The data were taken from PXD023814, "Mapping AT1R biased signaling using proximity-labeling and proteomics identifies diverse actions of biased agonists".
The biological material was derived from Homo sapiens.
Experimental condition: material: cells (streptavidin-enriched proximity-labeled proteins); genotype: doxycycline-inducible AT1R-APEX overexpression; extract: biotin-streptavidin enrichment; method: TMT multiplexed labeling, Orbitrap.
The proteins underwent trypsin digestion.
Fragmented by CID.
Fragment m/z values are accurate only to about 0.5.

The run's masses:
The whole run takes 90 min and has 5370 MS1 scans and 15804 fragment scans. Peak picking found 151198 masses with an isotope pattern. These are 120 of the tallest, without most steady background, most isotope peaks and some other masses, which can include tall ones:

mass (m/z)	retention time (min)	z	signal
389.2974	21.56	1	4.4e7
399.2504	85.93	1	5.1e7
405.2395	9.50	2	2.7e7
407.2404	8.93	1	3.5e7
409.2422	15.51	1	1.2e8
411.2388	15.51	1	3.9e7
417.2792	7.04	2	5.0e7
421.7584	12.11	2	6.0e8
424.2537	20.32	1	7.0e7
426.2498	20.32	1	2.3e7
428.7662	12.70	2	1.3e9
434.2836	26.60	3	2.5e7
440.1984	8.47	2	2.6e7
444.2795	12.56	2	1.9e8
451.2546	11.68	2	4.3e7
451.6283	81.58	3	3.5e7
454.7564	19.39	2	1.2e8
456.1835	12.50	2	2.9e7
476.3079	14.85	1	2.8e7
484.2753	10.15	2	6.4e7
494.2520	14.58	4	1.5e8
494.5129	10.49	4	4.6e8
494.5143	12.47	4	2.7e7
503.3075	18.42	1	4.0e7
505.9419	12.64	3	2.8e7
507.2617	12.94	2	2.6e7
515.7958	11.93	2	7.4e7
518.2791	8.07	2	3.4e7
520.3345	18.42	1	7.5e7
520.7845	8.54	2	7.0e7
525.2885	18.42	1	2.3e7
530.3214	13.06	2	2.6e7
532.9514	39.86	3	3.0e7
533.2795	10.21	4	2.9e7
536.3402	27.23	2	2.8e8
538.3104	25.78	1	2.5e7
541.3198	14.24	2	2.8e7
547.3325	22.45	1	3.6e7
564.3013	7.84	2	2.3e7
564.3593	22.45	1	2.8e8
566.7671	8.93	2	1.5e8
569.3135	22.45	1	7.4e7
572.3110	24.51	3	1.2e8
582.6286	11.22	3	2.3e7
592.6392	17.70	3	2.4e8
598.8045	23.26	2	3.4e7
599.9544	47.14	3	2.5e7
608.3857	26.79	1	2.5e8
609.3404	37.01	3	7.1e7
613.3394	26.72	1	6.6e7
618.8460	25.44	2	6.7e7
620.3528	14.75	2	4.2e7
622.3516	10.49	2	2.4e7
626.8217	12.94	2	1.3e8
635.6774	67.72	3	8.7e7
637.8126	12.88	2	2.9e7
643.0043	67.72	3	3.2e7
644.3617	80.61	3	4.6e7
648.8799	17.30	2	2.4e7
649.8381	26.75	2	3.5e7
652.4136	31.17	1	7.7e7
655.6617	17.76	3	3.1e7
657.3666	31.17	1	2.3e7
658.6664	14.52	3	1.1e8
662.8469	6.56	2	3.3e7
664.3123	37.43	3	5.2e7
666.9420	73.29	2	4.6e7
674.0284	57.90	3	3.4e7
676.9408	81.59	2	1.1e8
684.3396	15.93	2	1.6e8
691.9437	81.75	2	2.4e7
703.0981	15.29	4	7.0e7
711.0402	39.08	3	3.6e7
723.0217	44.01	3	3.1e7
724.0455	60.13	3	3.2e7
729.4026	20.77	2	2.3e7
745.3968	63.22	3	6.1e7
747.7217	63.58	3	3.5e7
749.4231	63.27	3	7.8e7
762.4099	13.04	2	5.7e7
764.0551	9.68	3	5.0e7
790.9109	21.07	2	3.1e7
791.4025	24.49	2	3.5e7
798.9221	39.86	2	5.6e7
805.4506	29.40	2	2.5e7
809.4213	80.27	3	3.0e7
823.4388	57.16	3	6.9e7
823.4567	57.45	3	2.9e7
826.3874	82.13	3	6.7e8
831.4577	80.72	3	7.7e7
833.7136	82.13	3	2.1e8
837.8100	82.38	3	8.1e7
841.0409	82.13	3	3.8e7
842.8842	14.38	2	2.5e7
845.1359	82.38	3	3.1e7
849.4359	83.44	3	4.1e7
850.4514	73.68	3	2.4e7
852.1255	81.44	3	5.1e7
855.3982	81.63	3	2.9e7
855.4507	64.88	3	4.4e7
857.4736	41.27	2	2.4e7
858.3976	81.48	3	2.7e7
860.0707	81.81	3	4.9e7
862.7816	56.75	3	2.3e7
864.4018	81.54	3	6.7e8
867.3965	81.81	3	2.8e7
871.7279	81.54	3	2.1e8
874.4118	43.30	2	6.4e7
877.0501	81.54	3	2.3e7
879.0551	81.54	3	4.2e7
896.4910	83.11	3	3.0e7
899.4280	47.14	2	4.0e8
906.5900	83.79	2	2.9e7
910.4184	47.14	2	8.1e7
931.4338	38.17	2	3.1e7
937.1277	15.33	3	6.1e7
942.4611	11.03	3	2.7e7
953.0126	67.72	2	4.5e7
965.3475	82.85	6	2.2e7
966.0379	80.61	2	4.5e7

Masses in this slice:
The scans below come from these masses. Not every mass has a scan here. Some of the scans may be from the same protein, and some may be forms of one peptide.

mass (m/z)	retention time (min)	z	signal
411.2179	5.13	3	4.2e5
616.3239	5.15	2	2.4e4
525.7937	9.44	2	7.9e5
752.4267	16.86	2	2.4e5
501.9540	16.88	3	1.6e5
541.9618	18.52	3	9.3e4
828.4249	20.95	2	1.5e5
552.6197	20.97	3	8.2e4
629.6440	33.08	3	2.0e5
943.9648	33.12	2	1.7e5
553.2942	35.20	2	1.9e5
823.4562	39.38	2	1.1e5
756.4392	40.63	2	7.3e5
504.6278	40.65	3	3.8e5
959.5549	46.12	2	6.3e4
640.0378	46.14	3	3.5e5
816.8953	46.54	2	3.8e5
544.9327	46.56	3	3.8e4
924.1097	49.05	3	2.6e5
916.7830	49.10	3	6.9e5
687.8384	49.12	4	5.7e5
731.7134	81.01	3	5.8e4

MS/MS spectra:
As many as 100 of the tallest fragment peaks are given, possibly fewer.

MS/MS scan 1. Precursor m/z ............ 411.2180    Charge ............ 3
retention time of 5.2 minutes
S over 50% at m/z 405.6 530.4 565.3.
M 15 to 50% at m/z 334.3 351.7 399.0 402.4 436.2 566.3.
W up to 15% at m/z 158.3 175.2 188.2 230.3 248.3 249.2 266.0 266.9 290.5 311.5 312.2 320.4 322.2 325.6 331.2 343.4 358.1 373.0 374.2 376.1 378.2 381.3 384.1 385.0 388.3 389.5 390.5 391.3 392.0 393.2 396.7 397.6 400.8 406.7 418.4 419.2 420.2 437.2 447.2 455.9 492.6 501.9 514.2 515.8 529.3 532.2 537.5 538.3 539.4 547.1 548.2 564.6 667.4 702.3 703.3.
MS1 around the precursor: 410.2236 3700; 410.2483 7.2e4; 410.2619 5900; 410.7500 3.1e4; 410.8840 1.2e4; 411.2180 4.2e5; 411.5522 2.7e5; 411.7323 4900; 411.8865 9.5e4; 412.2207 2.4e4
Matched peaks: 530.4 -> b3 | 565.3 -> y4 | 399.0 -> b5(2+) | 351.7 -> y5(2+) | 334.3 -> b4(2+) | 436.2 -> y3 | 566.3 -> y4 13C | 419.2 -> y3-17 | 702.3 -> y5 | 325.6 -> b4-18(2+) or b4-17(2+) | 455.9 -> b6(2+) | 529.3 -> b7(2+) | 322.2 -> y2 | 437.2 -> y3 13C | 703.3 -> y5 13C | 175.2 -> y1 | 420.2 -> y3-17 13C | 667.4 -> b4
Likeliest peptide: [TMT6plex]-TAQHENFR
Confidence in the match: confident, 99%
Other candidates: n/a
Protein: Ubiquitin carboxyl-terminal hydrolase isozyme L1 (UCHL1, P09936)

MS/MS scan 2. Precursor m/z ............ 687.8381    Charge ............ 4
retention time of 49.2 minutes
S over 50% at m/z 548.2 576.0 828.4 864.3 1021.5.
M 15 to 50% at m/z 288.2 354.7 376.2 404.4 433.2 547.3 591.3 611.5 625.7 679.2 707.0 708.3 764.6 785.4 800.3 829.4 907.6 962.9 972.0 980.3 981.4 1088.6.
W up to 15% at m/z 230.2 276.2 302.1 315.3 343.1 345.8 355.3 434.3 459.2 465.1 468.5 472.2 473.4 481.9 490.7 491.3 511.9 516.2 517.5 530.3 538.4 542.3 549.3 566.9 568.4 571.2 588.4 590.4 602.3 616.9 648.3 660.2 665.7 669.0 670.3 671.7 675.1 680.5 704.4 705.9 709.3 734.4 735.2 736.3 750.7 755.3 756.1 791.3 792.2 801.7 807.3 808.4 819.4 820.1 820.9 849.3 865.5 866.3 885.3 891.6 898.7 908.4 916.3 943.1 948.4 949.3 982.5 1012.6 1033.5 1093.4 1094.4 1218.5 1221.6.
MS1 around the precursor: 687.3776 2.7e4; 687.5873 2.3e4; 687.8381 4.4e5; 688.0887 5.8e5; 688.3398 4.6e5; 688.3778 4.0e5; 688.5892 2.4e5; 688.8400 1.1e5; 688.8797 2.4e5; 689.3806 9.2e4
Matched peaks: 828.4 -> y13(2+) | 548.2 -> y3 | 864.3 -> b15(2+) | 800.3 -> y12(2+) | 547.3 -> b9(2+) | 708.3 -> y4 | 433.2 -> y2 | 611.5 -> b11(2+) | 980.3 -> b8 | 764.6 -> y11(2+) | 707.0 -> y10(2+) | 679.2 -> b5 | 404.4 -> y5(2+) | 981.4 -> b8 13C | 354.7 -> y4(2+) | 907.6 -> b16(2+) | 376.2 -> y1 | 750.7 -> b13(2+) | 549.3 -> y3 13C | 490.7 -> b8(2+) | 807.3 -> y5 | 669.0 -> b12(2+) | 819.4 -> y13-18(2+) | 511.9 -> y7(2+) | 516.2 -> b4 | 709.3 -> y4 13C | 434.3 -> y2 13C | 736.3 -> b6 | 808.4 -> y5 13C | 1093.4 -> b9 | 1221.6 -> b11
Likeliest peptide: [TMT6plex]-TGGAYGEDLGADYNLSQVC[Carbamidomethyl]DGK[TMT6plex]
Confidence in the match: confident, 99%
Other candidates: n/a
Protein: Fatty acid synthase (FASN, P49327)

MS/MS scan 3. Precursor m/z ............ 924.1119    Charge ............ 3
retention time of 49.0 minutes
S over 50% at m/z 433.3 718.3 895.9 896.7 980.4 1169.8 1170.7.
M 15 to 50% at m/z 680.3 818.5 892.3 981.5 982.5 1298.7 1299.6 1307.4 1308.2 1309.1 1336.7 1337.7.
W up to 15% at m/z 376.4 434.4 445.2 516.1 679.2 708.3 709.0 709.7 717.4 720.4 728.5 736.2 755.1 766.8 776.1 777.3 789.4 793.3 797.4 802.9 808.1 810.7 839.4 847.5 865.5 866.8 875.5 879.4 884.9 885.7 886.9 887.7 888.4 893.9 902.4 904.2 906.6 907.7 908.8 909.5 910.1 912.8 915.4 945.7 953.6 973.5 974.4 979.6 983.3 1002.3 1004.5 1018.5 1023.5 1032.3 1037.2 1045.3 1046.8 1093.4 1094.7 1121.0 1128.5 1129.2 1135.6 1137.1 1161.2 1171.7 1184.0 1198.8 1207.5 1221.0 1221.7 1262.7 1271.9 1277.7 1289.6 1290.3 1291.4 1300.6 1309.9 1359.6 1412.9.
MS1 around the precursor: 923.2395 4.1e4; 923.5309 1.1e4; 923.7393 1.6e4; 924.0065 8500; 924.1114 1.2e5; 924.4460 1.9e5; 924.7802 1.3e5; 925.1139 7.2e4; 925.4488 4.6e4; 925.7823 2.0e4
Matched peaks: no assignments
Likeliest peptide: unknown

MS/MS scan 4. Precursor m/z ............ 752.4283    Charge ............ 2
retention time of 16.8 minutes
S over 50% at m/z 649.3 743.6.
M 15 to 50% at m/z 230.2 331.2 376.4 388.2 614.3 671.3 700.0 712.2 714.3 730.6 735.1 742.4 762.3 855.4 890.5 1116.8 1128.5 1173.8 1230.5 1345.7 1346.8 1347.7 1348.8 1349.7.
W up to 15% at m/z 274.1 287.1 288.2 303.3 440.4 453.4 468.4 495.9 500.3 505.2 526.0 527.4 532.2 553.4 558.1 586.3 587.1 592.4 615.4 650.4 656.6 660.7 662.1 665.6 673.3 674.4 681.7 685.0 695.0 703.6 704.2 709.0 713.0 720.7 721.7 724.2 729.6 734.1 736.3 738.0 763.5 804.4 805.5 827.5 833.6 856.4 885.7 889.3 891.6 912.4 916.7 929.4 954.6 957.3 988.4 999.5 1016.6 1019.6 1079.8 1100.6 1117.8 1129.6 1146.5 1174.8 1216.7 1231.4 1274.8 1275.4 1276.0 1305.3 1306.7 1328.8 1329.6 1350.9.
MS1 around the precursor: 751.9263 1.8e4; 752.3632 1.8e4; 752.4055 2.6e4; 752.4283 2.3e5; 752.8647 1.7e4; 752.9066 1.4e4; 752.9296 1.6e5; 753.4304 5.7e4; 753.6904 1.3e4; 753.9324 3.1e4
Matched peaks: 743.6 -> parent-18(2+) | 649.3 -> y4 | 890.5 -> y7 | 614.3 -> b4 | 1173.8 -> y10 | 376.4 -> y1 | 855.4 -> b7 | 762.3 -> y5 | 1128.5 -> b10 | 671.3 -> b5 | 742.4 -> b6 | 331.2 -> b1 | 388.2 -> b2 | 592.4 -> y3 | 505.2 -> y2 | 833.6 -> y6 | 891.6 -> y7 13C | 912.4 -> b8 | 1129.6 -> b10 13C | 303.3 -> a1 | 856.4 -> b7 13C | 1174.8 -> y10 13C | 999.5 -> b9 | 763.5 -> y5 13C | 615.4 -> b4 13C | 1100.6 -> a10 | 586.3 -> a4 | 650.4 -> y4 13C | 827.5 -> a7 | 1019.6 -> y8
Likeliest peptide: [TMT6plex]-TGPEGALGSEK[TMT6plex]
Confidence in the match: confident, 99%
Other candidates: n/a
Protein: Nck-associated protein 5-like (NCKAP5L, Q9HCH0)

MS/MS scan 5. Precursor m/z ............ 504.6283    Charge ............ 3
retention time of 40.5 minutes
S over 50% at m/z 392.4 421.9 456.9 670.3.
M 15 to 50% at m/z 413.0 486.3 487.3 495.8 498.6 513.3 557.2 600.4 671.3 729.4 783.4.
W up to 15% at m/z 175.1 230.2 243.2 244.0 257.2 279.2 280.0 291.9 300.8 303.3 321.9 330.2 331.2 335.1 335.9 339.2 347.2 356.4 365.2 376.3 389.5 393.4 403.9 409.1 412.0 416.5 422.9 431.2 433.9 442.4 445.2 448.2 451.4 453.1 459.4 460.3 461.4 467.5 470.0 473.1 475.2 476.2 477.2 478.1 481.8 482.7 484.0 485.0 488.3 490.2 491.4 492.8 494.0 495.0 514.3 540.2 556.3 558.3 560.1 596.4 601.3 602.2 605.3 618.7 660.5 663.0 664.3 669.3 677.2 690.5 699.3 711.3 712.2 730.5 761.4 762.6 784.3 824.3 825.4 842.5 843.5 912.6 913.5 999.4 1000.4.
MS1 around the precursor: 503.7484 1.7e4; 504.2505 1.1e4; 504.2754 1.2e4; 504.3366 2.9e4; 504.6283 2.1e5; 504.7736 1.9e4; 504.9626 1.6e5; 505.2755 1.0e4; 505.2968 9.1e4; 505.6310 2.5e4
Matched peaks: 456.9 -> b6(2+) | 670.3 -> b4 | 421.9 -> y7(2+) | 392.4 -> b5(2+) | 600.4 -> y5 | 498.6 -> parent-18(3+) | 513.3 -> y4 | 729.4 -> y6 | 671.3 -> b4 13C | 783.4 -> b5 | 557.2 -> b3 | 842.5 -> y7 | 365.2 -> y6(2+) | 300.8 -> y5(2+) | 730.5 -> y6 13C | 335.9 -> b4(2+) | 601.3 -> y5 13C | 356.4 -> y6-18(2+) | 491.4 -> b7-18(2+) | 514.3 -> y4 13C | 460.3 -> b2 | 784.3 -> b5 13C | 912.6 -> b6 | 558.3 -> b3 13C | 175.1 -> y1 | 843.5 -> y7 13C | 913.5 -> b6 13C | 461.4 -> b2 13C
Likeliest peptide: [TMT6plex]-TEPILESPLQR
Confidence in the match: confident, 99%
Other candidates: n/a
Protein: TRAF2 and NCK-interacting protein kinase (TNIK, Q9UKE5)

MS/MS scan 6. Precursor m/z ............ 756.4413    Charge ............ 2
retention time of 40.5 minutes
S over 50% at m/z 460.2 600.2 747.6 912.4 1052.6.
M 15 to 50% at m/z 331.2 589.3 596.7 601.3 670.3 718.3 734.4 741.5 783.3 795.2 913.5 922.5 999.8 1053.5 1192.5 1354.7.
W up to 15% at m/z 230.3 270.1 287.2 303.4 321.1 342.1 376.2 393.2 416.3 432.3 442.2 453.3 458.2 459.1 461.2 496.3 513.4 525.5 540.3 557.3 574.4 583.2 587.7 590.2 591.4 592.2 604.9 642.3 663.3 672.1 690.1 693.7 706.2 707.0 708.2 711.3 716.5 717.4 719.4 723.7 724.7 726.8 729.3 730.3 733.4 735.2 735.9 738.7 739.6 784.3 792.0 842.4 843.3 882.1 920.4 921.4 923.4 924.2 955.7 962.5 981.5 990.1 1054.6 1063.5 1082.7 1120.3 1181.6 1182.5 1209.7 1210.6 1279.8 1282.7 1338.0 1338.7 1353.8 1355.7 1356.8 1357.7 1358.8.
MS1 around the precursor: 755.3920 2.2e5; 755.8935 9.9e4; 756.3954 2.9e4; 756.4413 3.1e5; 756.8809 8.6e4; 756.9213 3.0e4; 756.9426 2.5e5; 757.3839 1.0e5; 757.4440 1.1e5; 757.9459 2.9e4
Same neutral mass as scan 5, at another charge and at about the same time. Shared peaks include scan 5's b2, b3, b4, b5, b6, y5, y6 and y7.
Matched peaks: 1052.6 -> y9 | 600.2 -> y5 | 747.6 -> parent-18(2+) | 460.2 -> b2 | 912.4 -> b6 | 1053.5 -> y9 13C | 670.3 -> b4 | 601.3 -> y5 13C | 783.3 -> b5 | 331.2 -> b1 | 913.5 -> b6 13C | 1181.6 -> y10 | 729.3 -> y6 | 432.3 -> a2 | 842.4 -> y7 | 461.2 -> b2 13C | 496.3 -> y4-17 | 442.2 -> b2-18 | 981.5 -> b7-18 | 1209.7 -> b9 | 642.3 -> a4 | 730.3 -> y6 13C | 711.3 -> y6-18 | 416.3 -> y3 | 1182.5 -> y10 13C | 557.3 -> b3 | 784.3 -> b5 13C | 843.3 -> y7 13C | 583.2 -> y5-17 | 1210.6 -> b9 13C
Likeliest peptide: [TMT6plex]-TEPILESPLQR
Confidence in the match: confident, 99%
Other candidates: n/a
Protein: TRAF2 and NCK-interacting protein kinase (TNIK, Q9UKE5)

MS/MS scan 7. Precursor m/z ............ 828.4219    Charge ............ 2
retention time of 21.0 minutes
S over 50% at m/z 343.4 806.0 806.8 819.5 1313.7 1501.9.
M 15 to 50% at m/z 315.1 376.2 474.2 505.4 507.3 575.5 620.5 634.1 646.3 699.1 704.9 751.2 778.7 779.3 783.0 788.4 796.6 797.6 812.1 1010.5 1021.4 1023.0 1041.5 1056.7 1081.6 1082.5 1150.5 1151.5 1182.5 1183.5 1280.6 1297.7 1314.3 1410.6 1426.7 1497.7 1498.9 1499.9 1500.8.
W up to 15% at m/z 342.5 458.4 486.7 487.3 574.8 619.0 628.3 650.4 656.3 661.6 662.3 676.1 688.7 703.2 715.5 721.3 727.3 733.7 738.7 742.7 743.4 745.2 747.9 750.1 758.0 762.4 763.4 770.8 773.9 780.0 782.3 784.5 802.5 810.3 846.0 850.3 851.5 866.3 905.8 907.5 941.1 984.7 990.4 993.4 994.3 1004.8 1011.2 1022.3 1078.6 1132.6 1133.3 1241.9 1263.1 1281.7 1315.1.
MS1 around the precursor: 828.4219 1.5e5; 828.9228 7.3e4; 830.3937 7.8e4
Matched peaks: 819.5 -> parent-18(2+) | 1313.7 -> y9 | 343.4 -> b1 | 1182.5 -> y8 | 376.2 -> y1 | 1081.6 -> y7 | 505.4 -> y2 | 1280.6 -> b9 | 1151.5 -> b8 | 474.2 -> b2 | 1010.5 -> y6 | 575.5 -> b3 | 646.3 -> b4 | 1183.5 -> y8 13C | 788.4 -> b5-18 | 1082.5 -> y7 13C | 1281.7 -> b9 13C | 628.3 -> b4-18 | 487.3 -> y2-18 | 850.3 -> y5
Likeliest peptide: [TMT6plex]-IMTAC[Carbamidomethyl]SEEEK[TMT6plex]
Confidence in the match: confident, 99%
Other candidates: n/a
Protein: Dystonin (DST, Q03001)

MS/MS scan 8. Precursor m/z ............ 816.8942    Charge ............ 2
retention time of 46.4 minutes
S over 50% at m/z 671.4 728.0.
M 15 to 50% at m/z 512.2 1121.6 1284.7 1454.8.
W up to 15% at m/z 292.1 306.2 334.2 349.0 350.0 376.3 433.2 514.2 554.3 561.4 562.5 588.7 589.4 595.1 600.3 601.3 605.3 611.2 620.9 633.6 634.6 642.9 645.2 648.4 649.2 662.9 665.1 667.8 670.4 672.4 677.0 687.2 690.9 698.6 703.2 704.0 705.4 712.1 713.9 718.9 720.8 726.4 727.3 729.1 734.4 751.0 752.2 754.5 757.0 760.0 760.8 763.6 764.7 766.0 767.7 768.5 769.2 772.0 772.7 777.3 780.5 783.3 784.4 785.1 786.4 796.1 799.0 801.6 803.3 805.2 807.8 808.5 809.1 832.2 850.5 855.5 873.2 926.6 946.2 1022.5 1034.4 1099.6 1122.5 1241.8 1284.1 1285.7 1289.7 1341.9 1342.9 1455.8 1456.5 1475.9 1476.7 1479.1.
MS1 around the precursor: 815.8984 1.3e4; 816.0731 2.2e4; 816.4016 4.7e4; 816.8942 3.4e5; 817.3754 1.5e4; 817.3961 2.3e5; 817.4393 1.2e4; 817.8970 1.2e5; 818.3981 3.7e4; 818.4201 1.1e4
Matched peaks: 1121.6 -> b8 | 1284.7 -> b9 | 1454.8 -> b11 | 512.2 -> y4 | 1341.9 -> b10 | 1455.8 -> b11 13C | 349.0 -> y3 | 726.4 -> y6 | 1285.7 -> b9 13C | 1122.5 -> b8 13C | 1342.9 -> b10 13C | 1022.5 -> b7 | 850.5 -> b5 | 292.1 -> y2 | 611.2 -> y5 | 600.3 -> b3 | 783.3 -> y7 | 727.3 -> y6 13C | 601.3 -> b3 13C
Likeliest peptide: [TMT6plex]-IQESYGDVYGIC[Carbamidomethyl]
Confidence in the match: confident, 99%
Other candidates: n/a
Protein: Plasma membrane calcium-transporting ATPase 1 (ATP2B1, P20020)

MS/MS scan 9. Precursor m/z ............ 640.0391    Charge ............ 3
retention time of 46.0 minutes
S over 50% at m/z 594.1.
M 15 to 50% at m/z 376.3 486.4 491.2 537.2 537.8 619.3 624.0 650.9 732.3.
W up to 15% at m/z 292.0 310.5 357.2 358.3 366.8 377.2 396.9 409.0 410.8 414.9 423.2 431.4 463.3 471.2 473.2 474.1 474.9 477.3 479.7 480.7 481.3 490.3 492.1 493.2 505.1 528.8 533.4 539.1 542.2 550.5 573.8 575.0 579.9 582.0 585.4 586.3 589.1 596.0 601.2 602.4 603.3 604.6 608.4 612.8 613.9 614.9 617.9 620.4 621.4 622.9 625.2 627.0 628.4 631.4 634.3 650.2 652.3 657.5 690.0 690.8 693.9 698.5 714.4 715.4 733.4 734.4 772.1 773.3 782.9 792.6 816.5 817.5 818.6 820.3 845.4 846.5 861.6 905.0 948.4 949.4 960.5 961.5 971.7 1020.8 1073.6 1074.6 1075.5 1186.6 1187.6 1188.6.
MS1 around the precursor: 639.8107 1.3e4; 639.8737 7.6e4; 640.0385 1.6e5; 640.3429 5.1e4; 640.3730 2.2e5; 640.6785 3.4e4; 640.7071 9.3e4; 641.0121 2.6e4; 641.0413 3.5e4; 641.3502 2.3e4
Matched peaks: 594.1 -> y8(2+) or b9(2+) | 619.3 -> y3 | 537.2 -> b8(2+) | 491.2 -> y2 | 376.3 -> y1 | 732.3 -> b5 or y4 | 620.4 -> y3 13C | 650.2 -> b10(2+) | 1073.6 -> b8 | 772.1 -> b12(2+) or y12-18(2+) | 480.7 -> b7(2+) | 492.1 -> y2 13C | 960.5 -> b7 | 1074.6 -> b8 13C | 961.5 -> b7 13C | 377.2 -> y1 13C | 845.4 -> y5 | 473.2 -> y2-18 | 846.5 -> y5 13C
Likeliest peptide: [TMT6plex]-QTTGDEVLIIQDK[TMT6plex]
Confidence in the match: confident, 99%
Other candidates: n/a
Protein: Dystonin (DST, Q03001)

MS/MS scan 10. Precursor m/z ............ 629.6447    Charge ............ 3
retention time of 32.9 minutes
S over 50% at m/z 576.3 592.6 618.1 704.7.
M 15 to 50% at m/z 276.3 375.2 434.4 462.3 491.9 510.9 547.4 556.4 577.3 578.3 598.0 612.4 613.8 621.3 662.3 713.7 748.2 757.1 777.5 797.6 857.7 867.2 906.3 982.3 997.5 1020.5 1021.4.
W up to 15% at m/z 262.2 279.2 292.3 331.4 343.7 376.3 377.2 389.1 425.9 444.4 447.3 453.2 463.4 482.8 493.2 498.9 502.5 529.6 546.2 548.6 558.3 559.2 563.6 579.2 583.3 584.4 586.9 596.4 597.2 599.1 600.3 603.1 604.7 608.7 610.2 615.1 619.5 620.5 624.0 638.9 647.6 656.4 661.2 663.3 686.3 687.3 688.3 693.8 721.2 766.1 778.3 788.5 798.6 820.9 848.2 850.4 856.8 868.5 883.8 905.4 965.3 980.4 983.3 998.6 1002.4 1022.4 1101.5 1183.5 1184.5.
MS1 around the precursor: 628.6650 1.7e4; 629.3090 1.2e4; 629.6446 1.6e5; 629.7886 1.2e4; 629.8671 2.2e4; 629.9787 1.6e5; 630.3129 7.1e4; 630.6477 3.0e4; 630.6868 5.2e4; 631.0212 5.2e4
Matched peaks: 592.6 -> b8(2+) | 704.7 -> b10-18(2+) | 576.3 -> y5 | 797.6 -> b12-18(2+) | 757.1 -> b11(2+) | 1020.5 -> b7 | 547.4 -> b3 | 613.8 -> y10(2+) | 510.9 -> b7(2+) | 713.7 -> b10(2+) | 1021.4 -> b7 13C | 462.3 -> y4 | 434.4 -> b2 or y7(2+) | 276.3 -> y2 | 577.3 -> y5 13C | 777.5 -> b5 | 491.9 -> y8(2+) | 375.2 -> y3 | 905.4 -> b6 | 656.4 -> b9(2+) | 583.3 -> b8-18(2+) | 848.2 -> b13-18(2+) | 548.6 -> b3 13C | 444.4 -> y4-18 | 463.4 -> y4 13C | 558.3 -> y5-18 | 778.3 -> b5 13C
Likeliest peptide: [TMT6plex]-FGIDDQDYQNSVTR
Confidence in the match: confident, 99%
Other candidates: n/a
Protein: Phosphatidylinositol 5-phosphate 4-kinase type-2 beta (PIP4K2B, P78356)

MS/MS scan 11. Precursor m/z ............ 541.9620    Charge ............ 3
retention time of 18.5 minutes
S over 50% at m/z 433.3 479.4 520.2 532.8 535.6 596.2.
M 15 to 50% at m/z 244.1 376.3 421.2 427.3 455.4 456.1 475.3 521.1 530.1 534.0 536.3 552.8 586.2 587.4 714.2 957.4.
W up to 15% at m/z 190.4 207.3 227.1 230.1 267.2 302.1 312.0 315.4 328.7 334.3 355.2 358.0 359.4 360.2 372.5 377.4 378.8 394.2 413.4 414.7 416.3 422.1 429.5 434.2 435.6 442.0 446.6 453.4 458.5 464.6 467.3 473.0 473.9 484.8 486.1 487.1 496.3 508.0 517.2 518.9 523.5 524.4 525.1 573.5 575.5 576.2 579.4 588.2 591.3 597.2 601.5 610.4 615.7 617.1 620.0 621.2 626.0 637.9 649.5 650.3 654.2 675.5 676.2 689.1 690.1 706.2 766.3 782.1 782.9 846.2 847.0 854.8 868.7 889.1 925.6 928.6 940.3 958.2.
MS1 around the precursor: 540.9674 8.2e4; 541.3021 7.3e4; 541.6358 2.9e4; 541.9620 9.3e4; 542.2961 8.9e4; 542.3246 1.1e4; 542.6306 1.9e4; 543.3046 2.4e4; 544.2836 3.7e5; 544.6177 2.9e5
Matched peaks: 596.2 -> b8(2+) | 520.2 -> y3 | 433.3 -> y2 | 479.4 -> b6(2+) | 376.3 -> y1 | 957.4 -> b6 | 587.4 -> b8-18(2+) | 521.1 -> y3 13C | 586.2 -> b3 | 714.2 -> b4 | 552.8 -> b7(2+) | 456.1 -> y6(2+) | 958.2 -> b6 13C | 377.4 -> y1 13C | 334.3 -> y4(2+) | 487.1 -> b2 | 434.2 -> y2 13C
Likeliest peptide: [TMT6plex]-EQVQQDFSGK[TMT6plex]
Confidence in the match: confident, 99%
Other candidates: n/a
Protein: Ankyrin-2 (ANK2, Q01484)

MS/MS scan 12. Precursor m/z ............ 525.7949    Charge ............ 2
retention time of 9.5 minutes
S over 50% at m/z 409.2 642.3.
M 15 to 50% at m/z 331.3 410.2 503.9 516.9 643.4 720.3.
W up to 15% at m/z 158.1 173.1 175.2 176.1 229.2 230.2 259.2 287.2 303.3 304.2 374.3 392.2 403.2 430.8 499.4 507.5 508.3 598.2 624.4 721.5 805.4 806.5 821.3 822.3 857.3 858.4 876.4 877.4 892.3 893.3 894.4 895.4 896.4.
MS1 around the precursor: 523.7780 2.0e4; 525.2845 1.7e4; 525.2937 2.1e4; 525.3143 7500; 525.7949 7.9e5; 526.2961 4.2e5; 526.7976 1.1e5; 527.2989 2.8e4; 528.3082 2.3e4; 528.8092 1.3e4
Matched peaks: 642.3 -> b4 | 409.2 -> y3 | 516.9 -> parent-18(2+) | 720.3 -> y6 | 331.3 -> b1 | 643.4 -> b4 13C | 876.4 -> b6 | 805.4 -> b5 | 721.5 -> y6 13C | 175.2 -> y1 | 877.4 -> b6 13C | 392.2 -> y3-17 | 624.4 -> b4-18 | 499.4 -> a3 | 806.5 -> b5 13C
Likeliest peptide: [TMT6plex]-TPVDYAR
Confidence in the match: fairly confident, 95%
Other candidates: n/a
Protein: ARF GTPase-activating protein GIT2 (GIT2, Q14161)

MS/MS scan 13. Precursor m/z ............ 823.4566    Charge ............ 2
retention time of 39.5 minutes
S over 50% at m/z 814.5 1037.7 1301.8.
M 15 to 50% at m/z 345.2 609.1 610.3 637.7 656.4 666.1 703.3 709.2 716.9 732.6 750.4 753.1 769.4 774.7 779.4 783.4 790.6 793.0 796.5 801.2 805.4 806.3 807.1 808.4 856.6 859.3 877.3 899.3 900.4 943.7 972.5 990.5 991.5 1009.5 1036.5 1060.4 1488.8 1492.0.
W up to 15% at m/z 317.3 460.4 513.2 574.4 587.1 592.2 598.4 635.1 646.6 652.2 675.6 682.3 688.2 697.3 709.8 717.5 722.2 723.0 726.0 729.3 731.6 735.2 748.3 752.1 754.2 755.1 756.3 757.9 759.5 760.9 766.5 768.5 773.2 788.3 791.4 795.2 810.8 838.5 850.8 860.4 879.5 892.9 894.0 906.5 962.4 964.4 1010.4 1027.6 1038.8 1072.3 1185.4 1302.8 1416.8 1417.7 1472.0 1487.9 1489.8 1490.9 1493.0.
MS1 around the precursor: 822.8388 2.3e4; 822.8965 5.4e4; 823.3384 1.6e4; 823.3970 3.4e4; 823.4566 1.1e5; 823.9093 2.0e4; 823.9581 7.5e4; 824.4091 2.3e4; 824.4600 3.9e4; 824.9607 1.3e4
Matched peaks: 814.5 -> parent-18(2+) | 1301.8 -> b11 | 656.4 -> y6 | 990.5 -> b8 | 943.7 -> y9 | 345.2 -> y3 | 790.6 -> b6 | 877.3 -> b7 | 703.3 -> b5 | 972.5 -> b8-18 | 856.6 -> y8 | 769.4 -> y7 | 991.5 -> b8 13C | 574.4 -> b4 | 791.4 -> b6 13C | 1302.8 -> b11 13C | 460.4 -> y4 | 317.3 -> b1
Likeliest peptide: [TMT6plex]-SGSLESSIPVDVAR
Confidence in the match: confident, 99%
Other candidates: n/a
Protein: TBC1 domain family member 10B (TBC1D10B, Q4KMP7)

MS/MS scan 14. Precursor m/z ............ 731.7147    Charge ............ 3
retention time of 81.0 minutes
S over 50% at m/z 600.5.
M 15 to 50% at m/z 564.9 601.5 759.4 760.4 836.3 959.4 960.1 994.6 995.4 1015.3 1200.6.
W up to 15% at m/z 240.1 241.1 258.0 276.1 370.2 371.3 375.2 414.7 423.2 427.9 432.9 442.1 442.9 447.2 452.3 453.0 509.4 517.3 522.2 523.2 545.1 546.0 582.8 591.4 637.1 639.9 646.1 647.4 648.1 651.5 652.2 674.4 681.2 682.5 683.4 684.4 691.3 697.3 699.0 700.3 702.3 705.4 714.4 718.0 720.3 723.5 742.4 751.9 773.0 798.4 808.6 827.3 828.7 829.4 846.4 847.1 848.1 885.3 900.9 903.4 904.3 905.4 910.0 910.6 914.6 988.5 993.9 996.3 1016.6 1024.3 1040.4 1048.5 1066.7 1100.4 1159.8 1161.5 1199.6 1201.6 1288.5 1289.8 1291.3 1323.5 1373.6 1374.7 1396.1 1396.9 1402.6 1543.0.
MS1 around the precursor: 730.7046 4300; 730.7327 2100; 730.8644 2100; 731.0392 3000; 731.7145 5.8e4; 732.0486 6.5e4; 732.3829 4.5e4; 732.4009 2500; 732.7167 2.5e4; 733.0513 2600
Matched peaks: 600.5 -> b10(2+) | 759.4 -> b5 | 994.6 -> y8 | 995.4 -> y8 13C | 564.9 -> b9(2+) | 760.4 -> b5 13C | 836.3 -> b14(2+) | 959.4 -> b16(2+) | 276.1 -> y2 | 846.4 -> b6 | 522.2 -> y4 | 910.0 -> b15(2+) | 903.4 -> b7 | 798.4 -> y6 | 375.2 -> y3 | 1199.6 -> b10 | 523.2 -> y4 13C | 1048.5 -> y9-17 | 517.3 -> a3
Likeliest peptide: [TMT6plex]-DTVTISGPQAPVFEFVEQ
Confidence in the match: confident, 99%
Other candidates: n/a
Protein: Fatty acid synthase (FASN, P49327)

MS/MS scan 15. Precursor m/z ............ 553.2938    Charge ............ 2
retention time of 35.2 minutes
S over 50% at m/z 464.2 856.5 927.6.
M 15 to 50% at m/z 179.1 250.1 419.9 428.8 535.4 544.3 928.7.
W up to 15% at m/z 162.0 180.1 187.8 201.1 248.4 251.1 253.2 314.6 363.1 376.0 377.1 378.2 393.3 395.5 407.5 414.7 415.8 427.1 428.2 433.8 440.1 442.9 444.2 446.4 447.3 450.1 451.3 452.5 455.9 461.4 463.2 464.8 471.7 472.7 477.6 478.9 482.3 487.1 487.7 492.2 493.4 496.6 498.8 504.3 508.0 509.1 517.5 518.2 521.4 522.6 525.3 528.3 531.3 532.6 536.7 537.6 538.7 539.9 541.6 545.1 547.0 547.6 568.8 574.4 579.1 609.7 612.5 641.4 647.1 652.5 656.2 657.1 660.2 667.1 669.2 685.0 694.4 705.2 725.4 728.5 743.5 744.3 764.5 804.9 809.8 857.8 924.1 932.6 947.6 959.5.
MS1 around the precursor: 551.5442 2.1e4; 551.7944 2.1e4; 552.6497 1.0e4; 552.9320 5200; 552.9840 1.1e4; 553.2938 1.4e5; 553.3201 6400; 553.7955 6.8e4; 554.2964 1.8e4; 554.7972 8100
Matched peaks: 927.6 -> b7 | 856.5 -> b6 | 250.1 -> y2 | 179.1 -> y1 | 544.3 -> parent-18(2+) | 928.7 -> b7 13C | 450.1 -> y4 | 656.2 -> b4 | 363.1 -> y3 | 743.5 -> b5 | 660.2 -> y6 | 657.1 -> b4 13C | 446.4 -> b2 | 744.3 -> b5 13C | 428.2 -> b2-18
Likeliest peptide: [TMT6plex]-DTPLSLAC[Carbamidomethyl]
Confidence in the match: confident, 98%
Other candidates: n/a
Protein: Ankyrin repeat domain-containing protein 17 (ANKRD17, O75179) (or a close relative)

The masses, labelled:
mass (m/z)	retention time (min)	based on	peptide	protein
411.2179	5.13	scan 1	[TMT6plex]-TAQHENFR	UCHL1
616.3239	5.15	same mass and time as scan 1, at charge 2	[TMT6plex]-TAQHENFR	UCHL1
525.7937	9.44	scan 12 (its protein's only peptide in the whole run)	[TMT6plex]-TPVDYAR	GIT2 (rests on one peptide)
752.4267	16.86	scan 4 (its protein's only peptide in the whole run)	[TMT6plex]-TGPEGALGSEK[TMT6plex]	NCKAP5L (rests on one peptide)
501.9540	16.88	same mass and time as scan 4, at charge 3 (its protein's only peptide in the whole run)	[TMT6plex]-TGPEGALGSEK[TMT6plex]	NCKAP5L (rests on one peptide)
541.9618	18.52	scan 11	[TMT6plex]-EQVQQDFSGK[TMT6plex]	ANK2
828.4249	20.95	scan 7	[TMT6plex]-IMTAC[Carbamidomethyl]SEEEK[TMT6plex]	DST
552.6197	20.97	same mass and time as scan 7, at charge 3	[TMT6plex]-IMTAC[Carbamidomethyl]SEEEK[TMT6plex]	DST
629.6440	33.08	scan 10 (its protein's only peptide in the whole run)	[TMT6plex]-FGIDDQDYQNSVTR	PIP4K2B (rests on one peptide)
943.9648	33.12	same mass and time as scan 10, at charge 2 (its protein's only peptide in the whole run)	[TMT6plex]-FGIDDQDYQNSVTR	PIP4K2B (rests on one peptide)
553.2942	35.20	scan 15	[TMT6plex]-DTPLSLAC[Carbamidomethyl]	ANKRD17 (or a close relative)
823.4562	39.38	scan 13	[TMT6plex]-SGSLESSIPVDVAR	TBC1D10B
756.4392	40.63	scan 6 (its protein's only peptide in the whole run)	[TMT6plex]-TEPILESPLQR	TNIK (rests on one peptide)
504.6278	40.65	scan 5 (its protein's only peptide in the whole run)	[TMT6plex]-TEPILESPLQR	TNIK (rests on one peptide)
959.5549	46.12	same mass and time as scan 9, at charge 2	[TMT6plex]-QTTGDEVLIIQDK[TMT6plex]	DST
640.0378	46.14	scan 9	[TMT6plex]-QTTGDEVLIIQDK[TMT6plex]	DST
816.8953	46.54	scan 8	[TMT6plex]-IQESYGDVYGIC[Carbamidomethyl]	ATP2B1
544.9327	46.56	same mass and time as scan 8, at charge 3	[TMT6plex]-IQESYGDVYGIC[Carbamidomethyl]	ATP2B1
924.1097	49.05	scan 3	unknown	-
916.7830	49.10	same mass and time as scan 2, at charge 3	[TMT6plex]-TGGAYGEDLGADYNLSQVC[Carbamidomethyl]DGK[TMT6plex]	FASN
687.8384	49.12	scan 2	[TMT6plex]-TGGAYGEDLGADYNLSQVC[Carbamidomethyl]DGK[TMT6plex]	FASN
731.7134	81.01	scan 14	[TMT6plex]-DTVTISGPQAPVFEFVEQ	FASN

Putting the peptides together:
- Scans 2 and 14: 2 peptides of Fatty acid synthase (FASN, P49327). These scans cover residues 647-664 and 2450-2471 of its 2511 residues.
- Scans 7 and 9: 2 peptides of Dystonin (DST, Q03001). These scans cover residues 5680-5692 and 5895-5904 of its 7570 residues.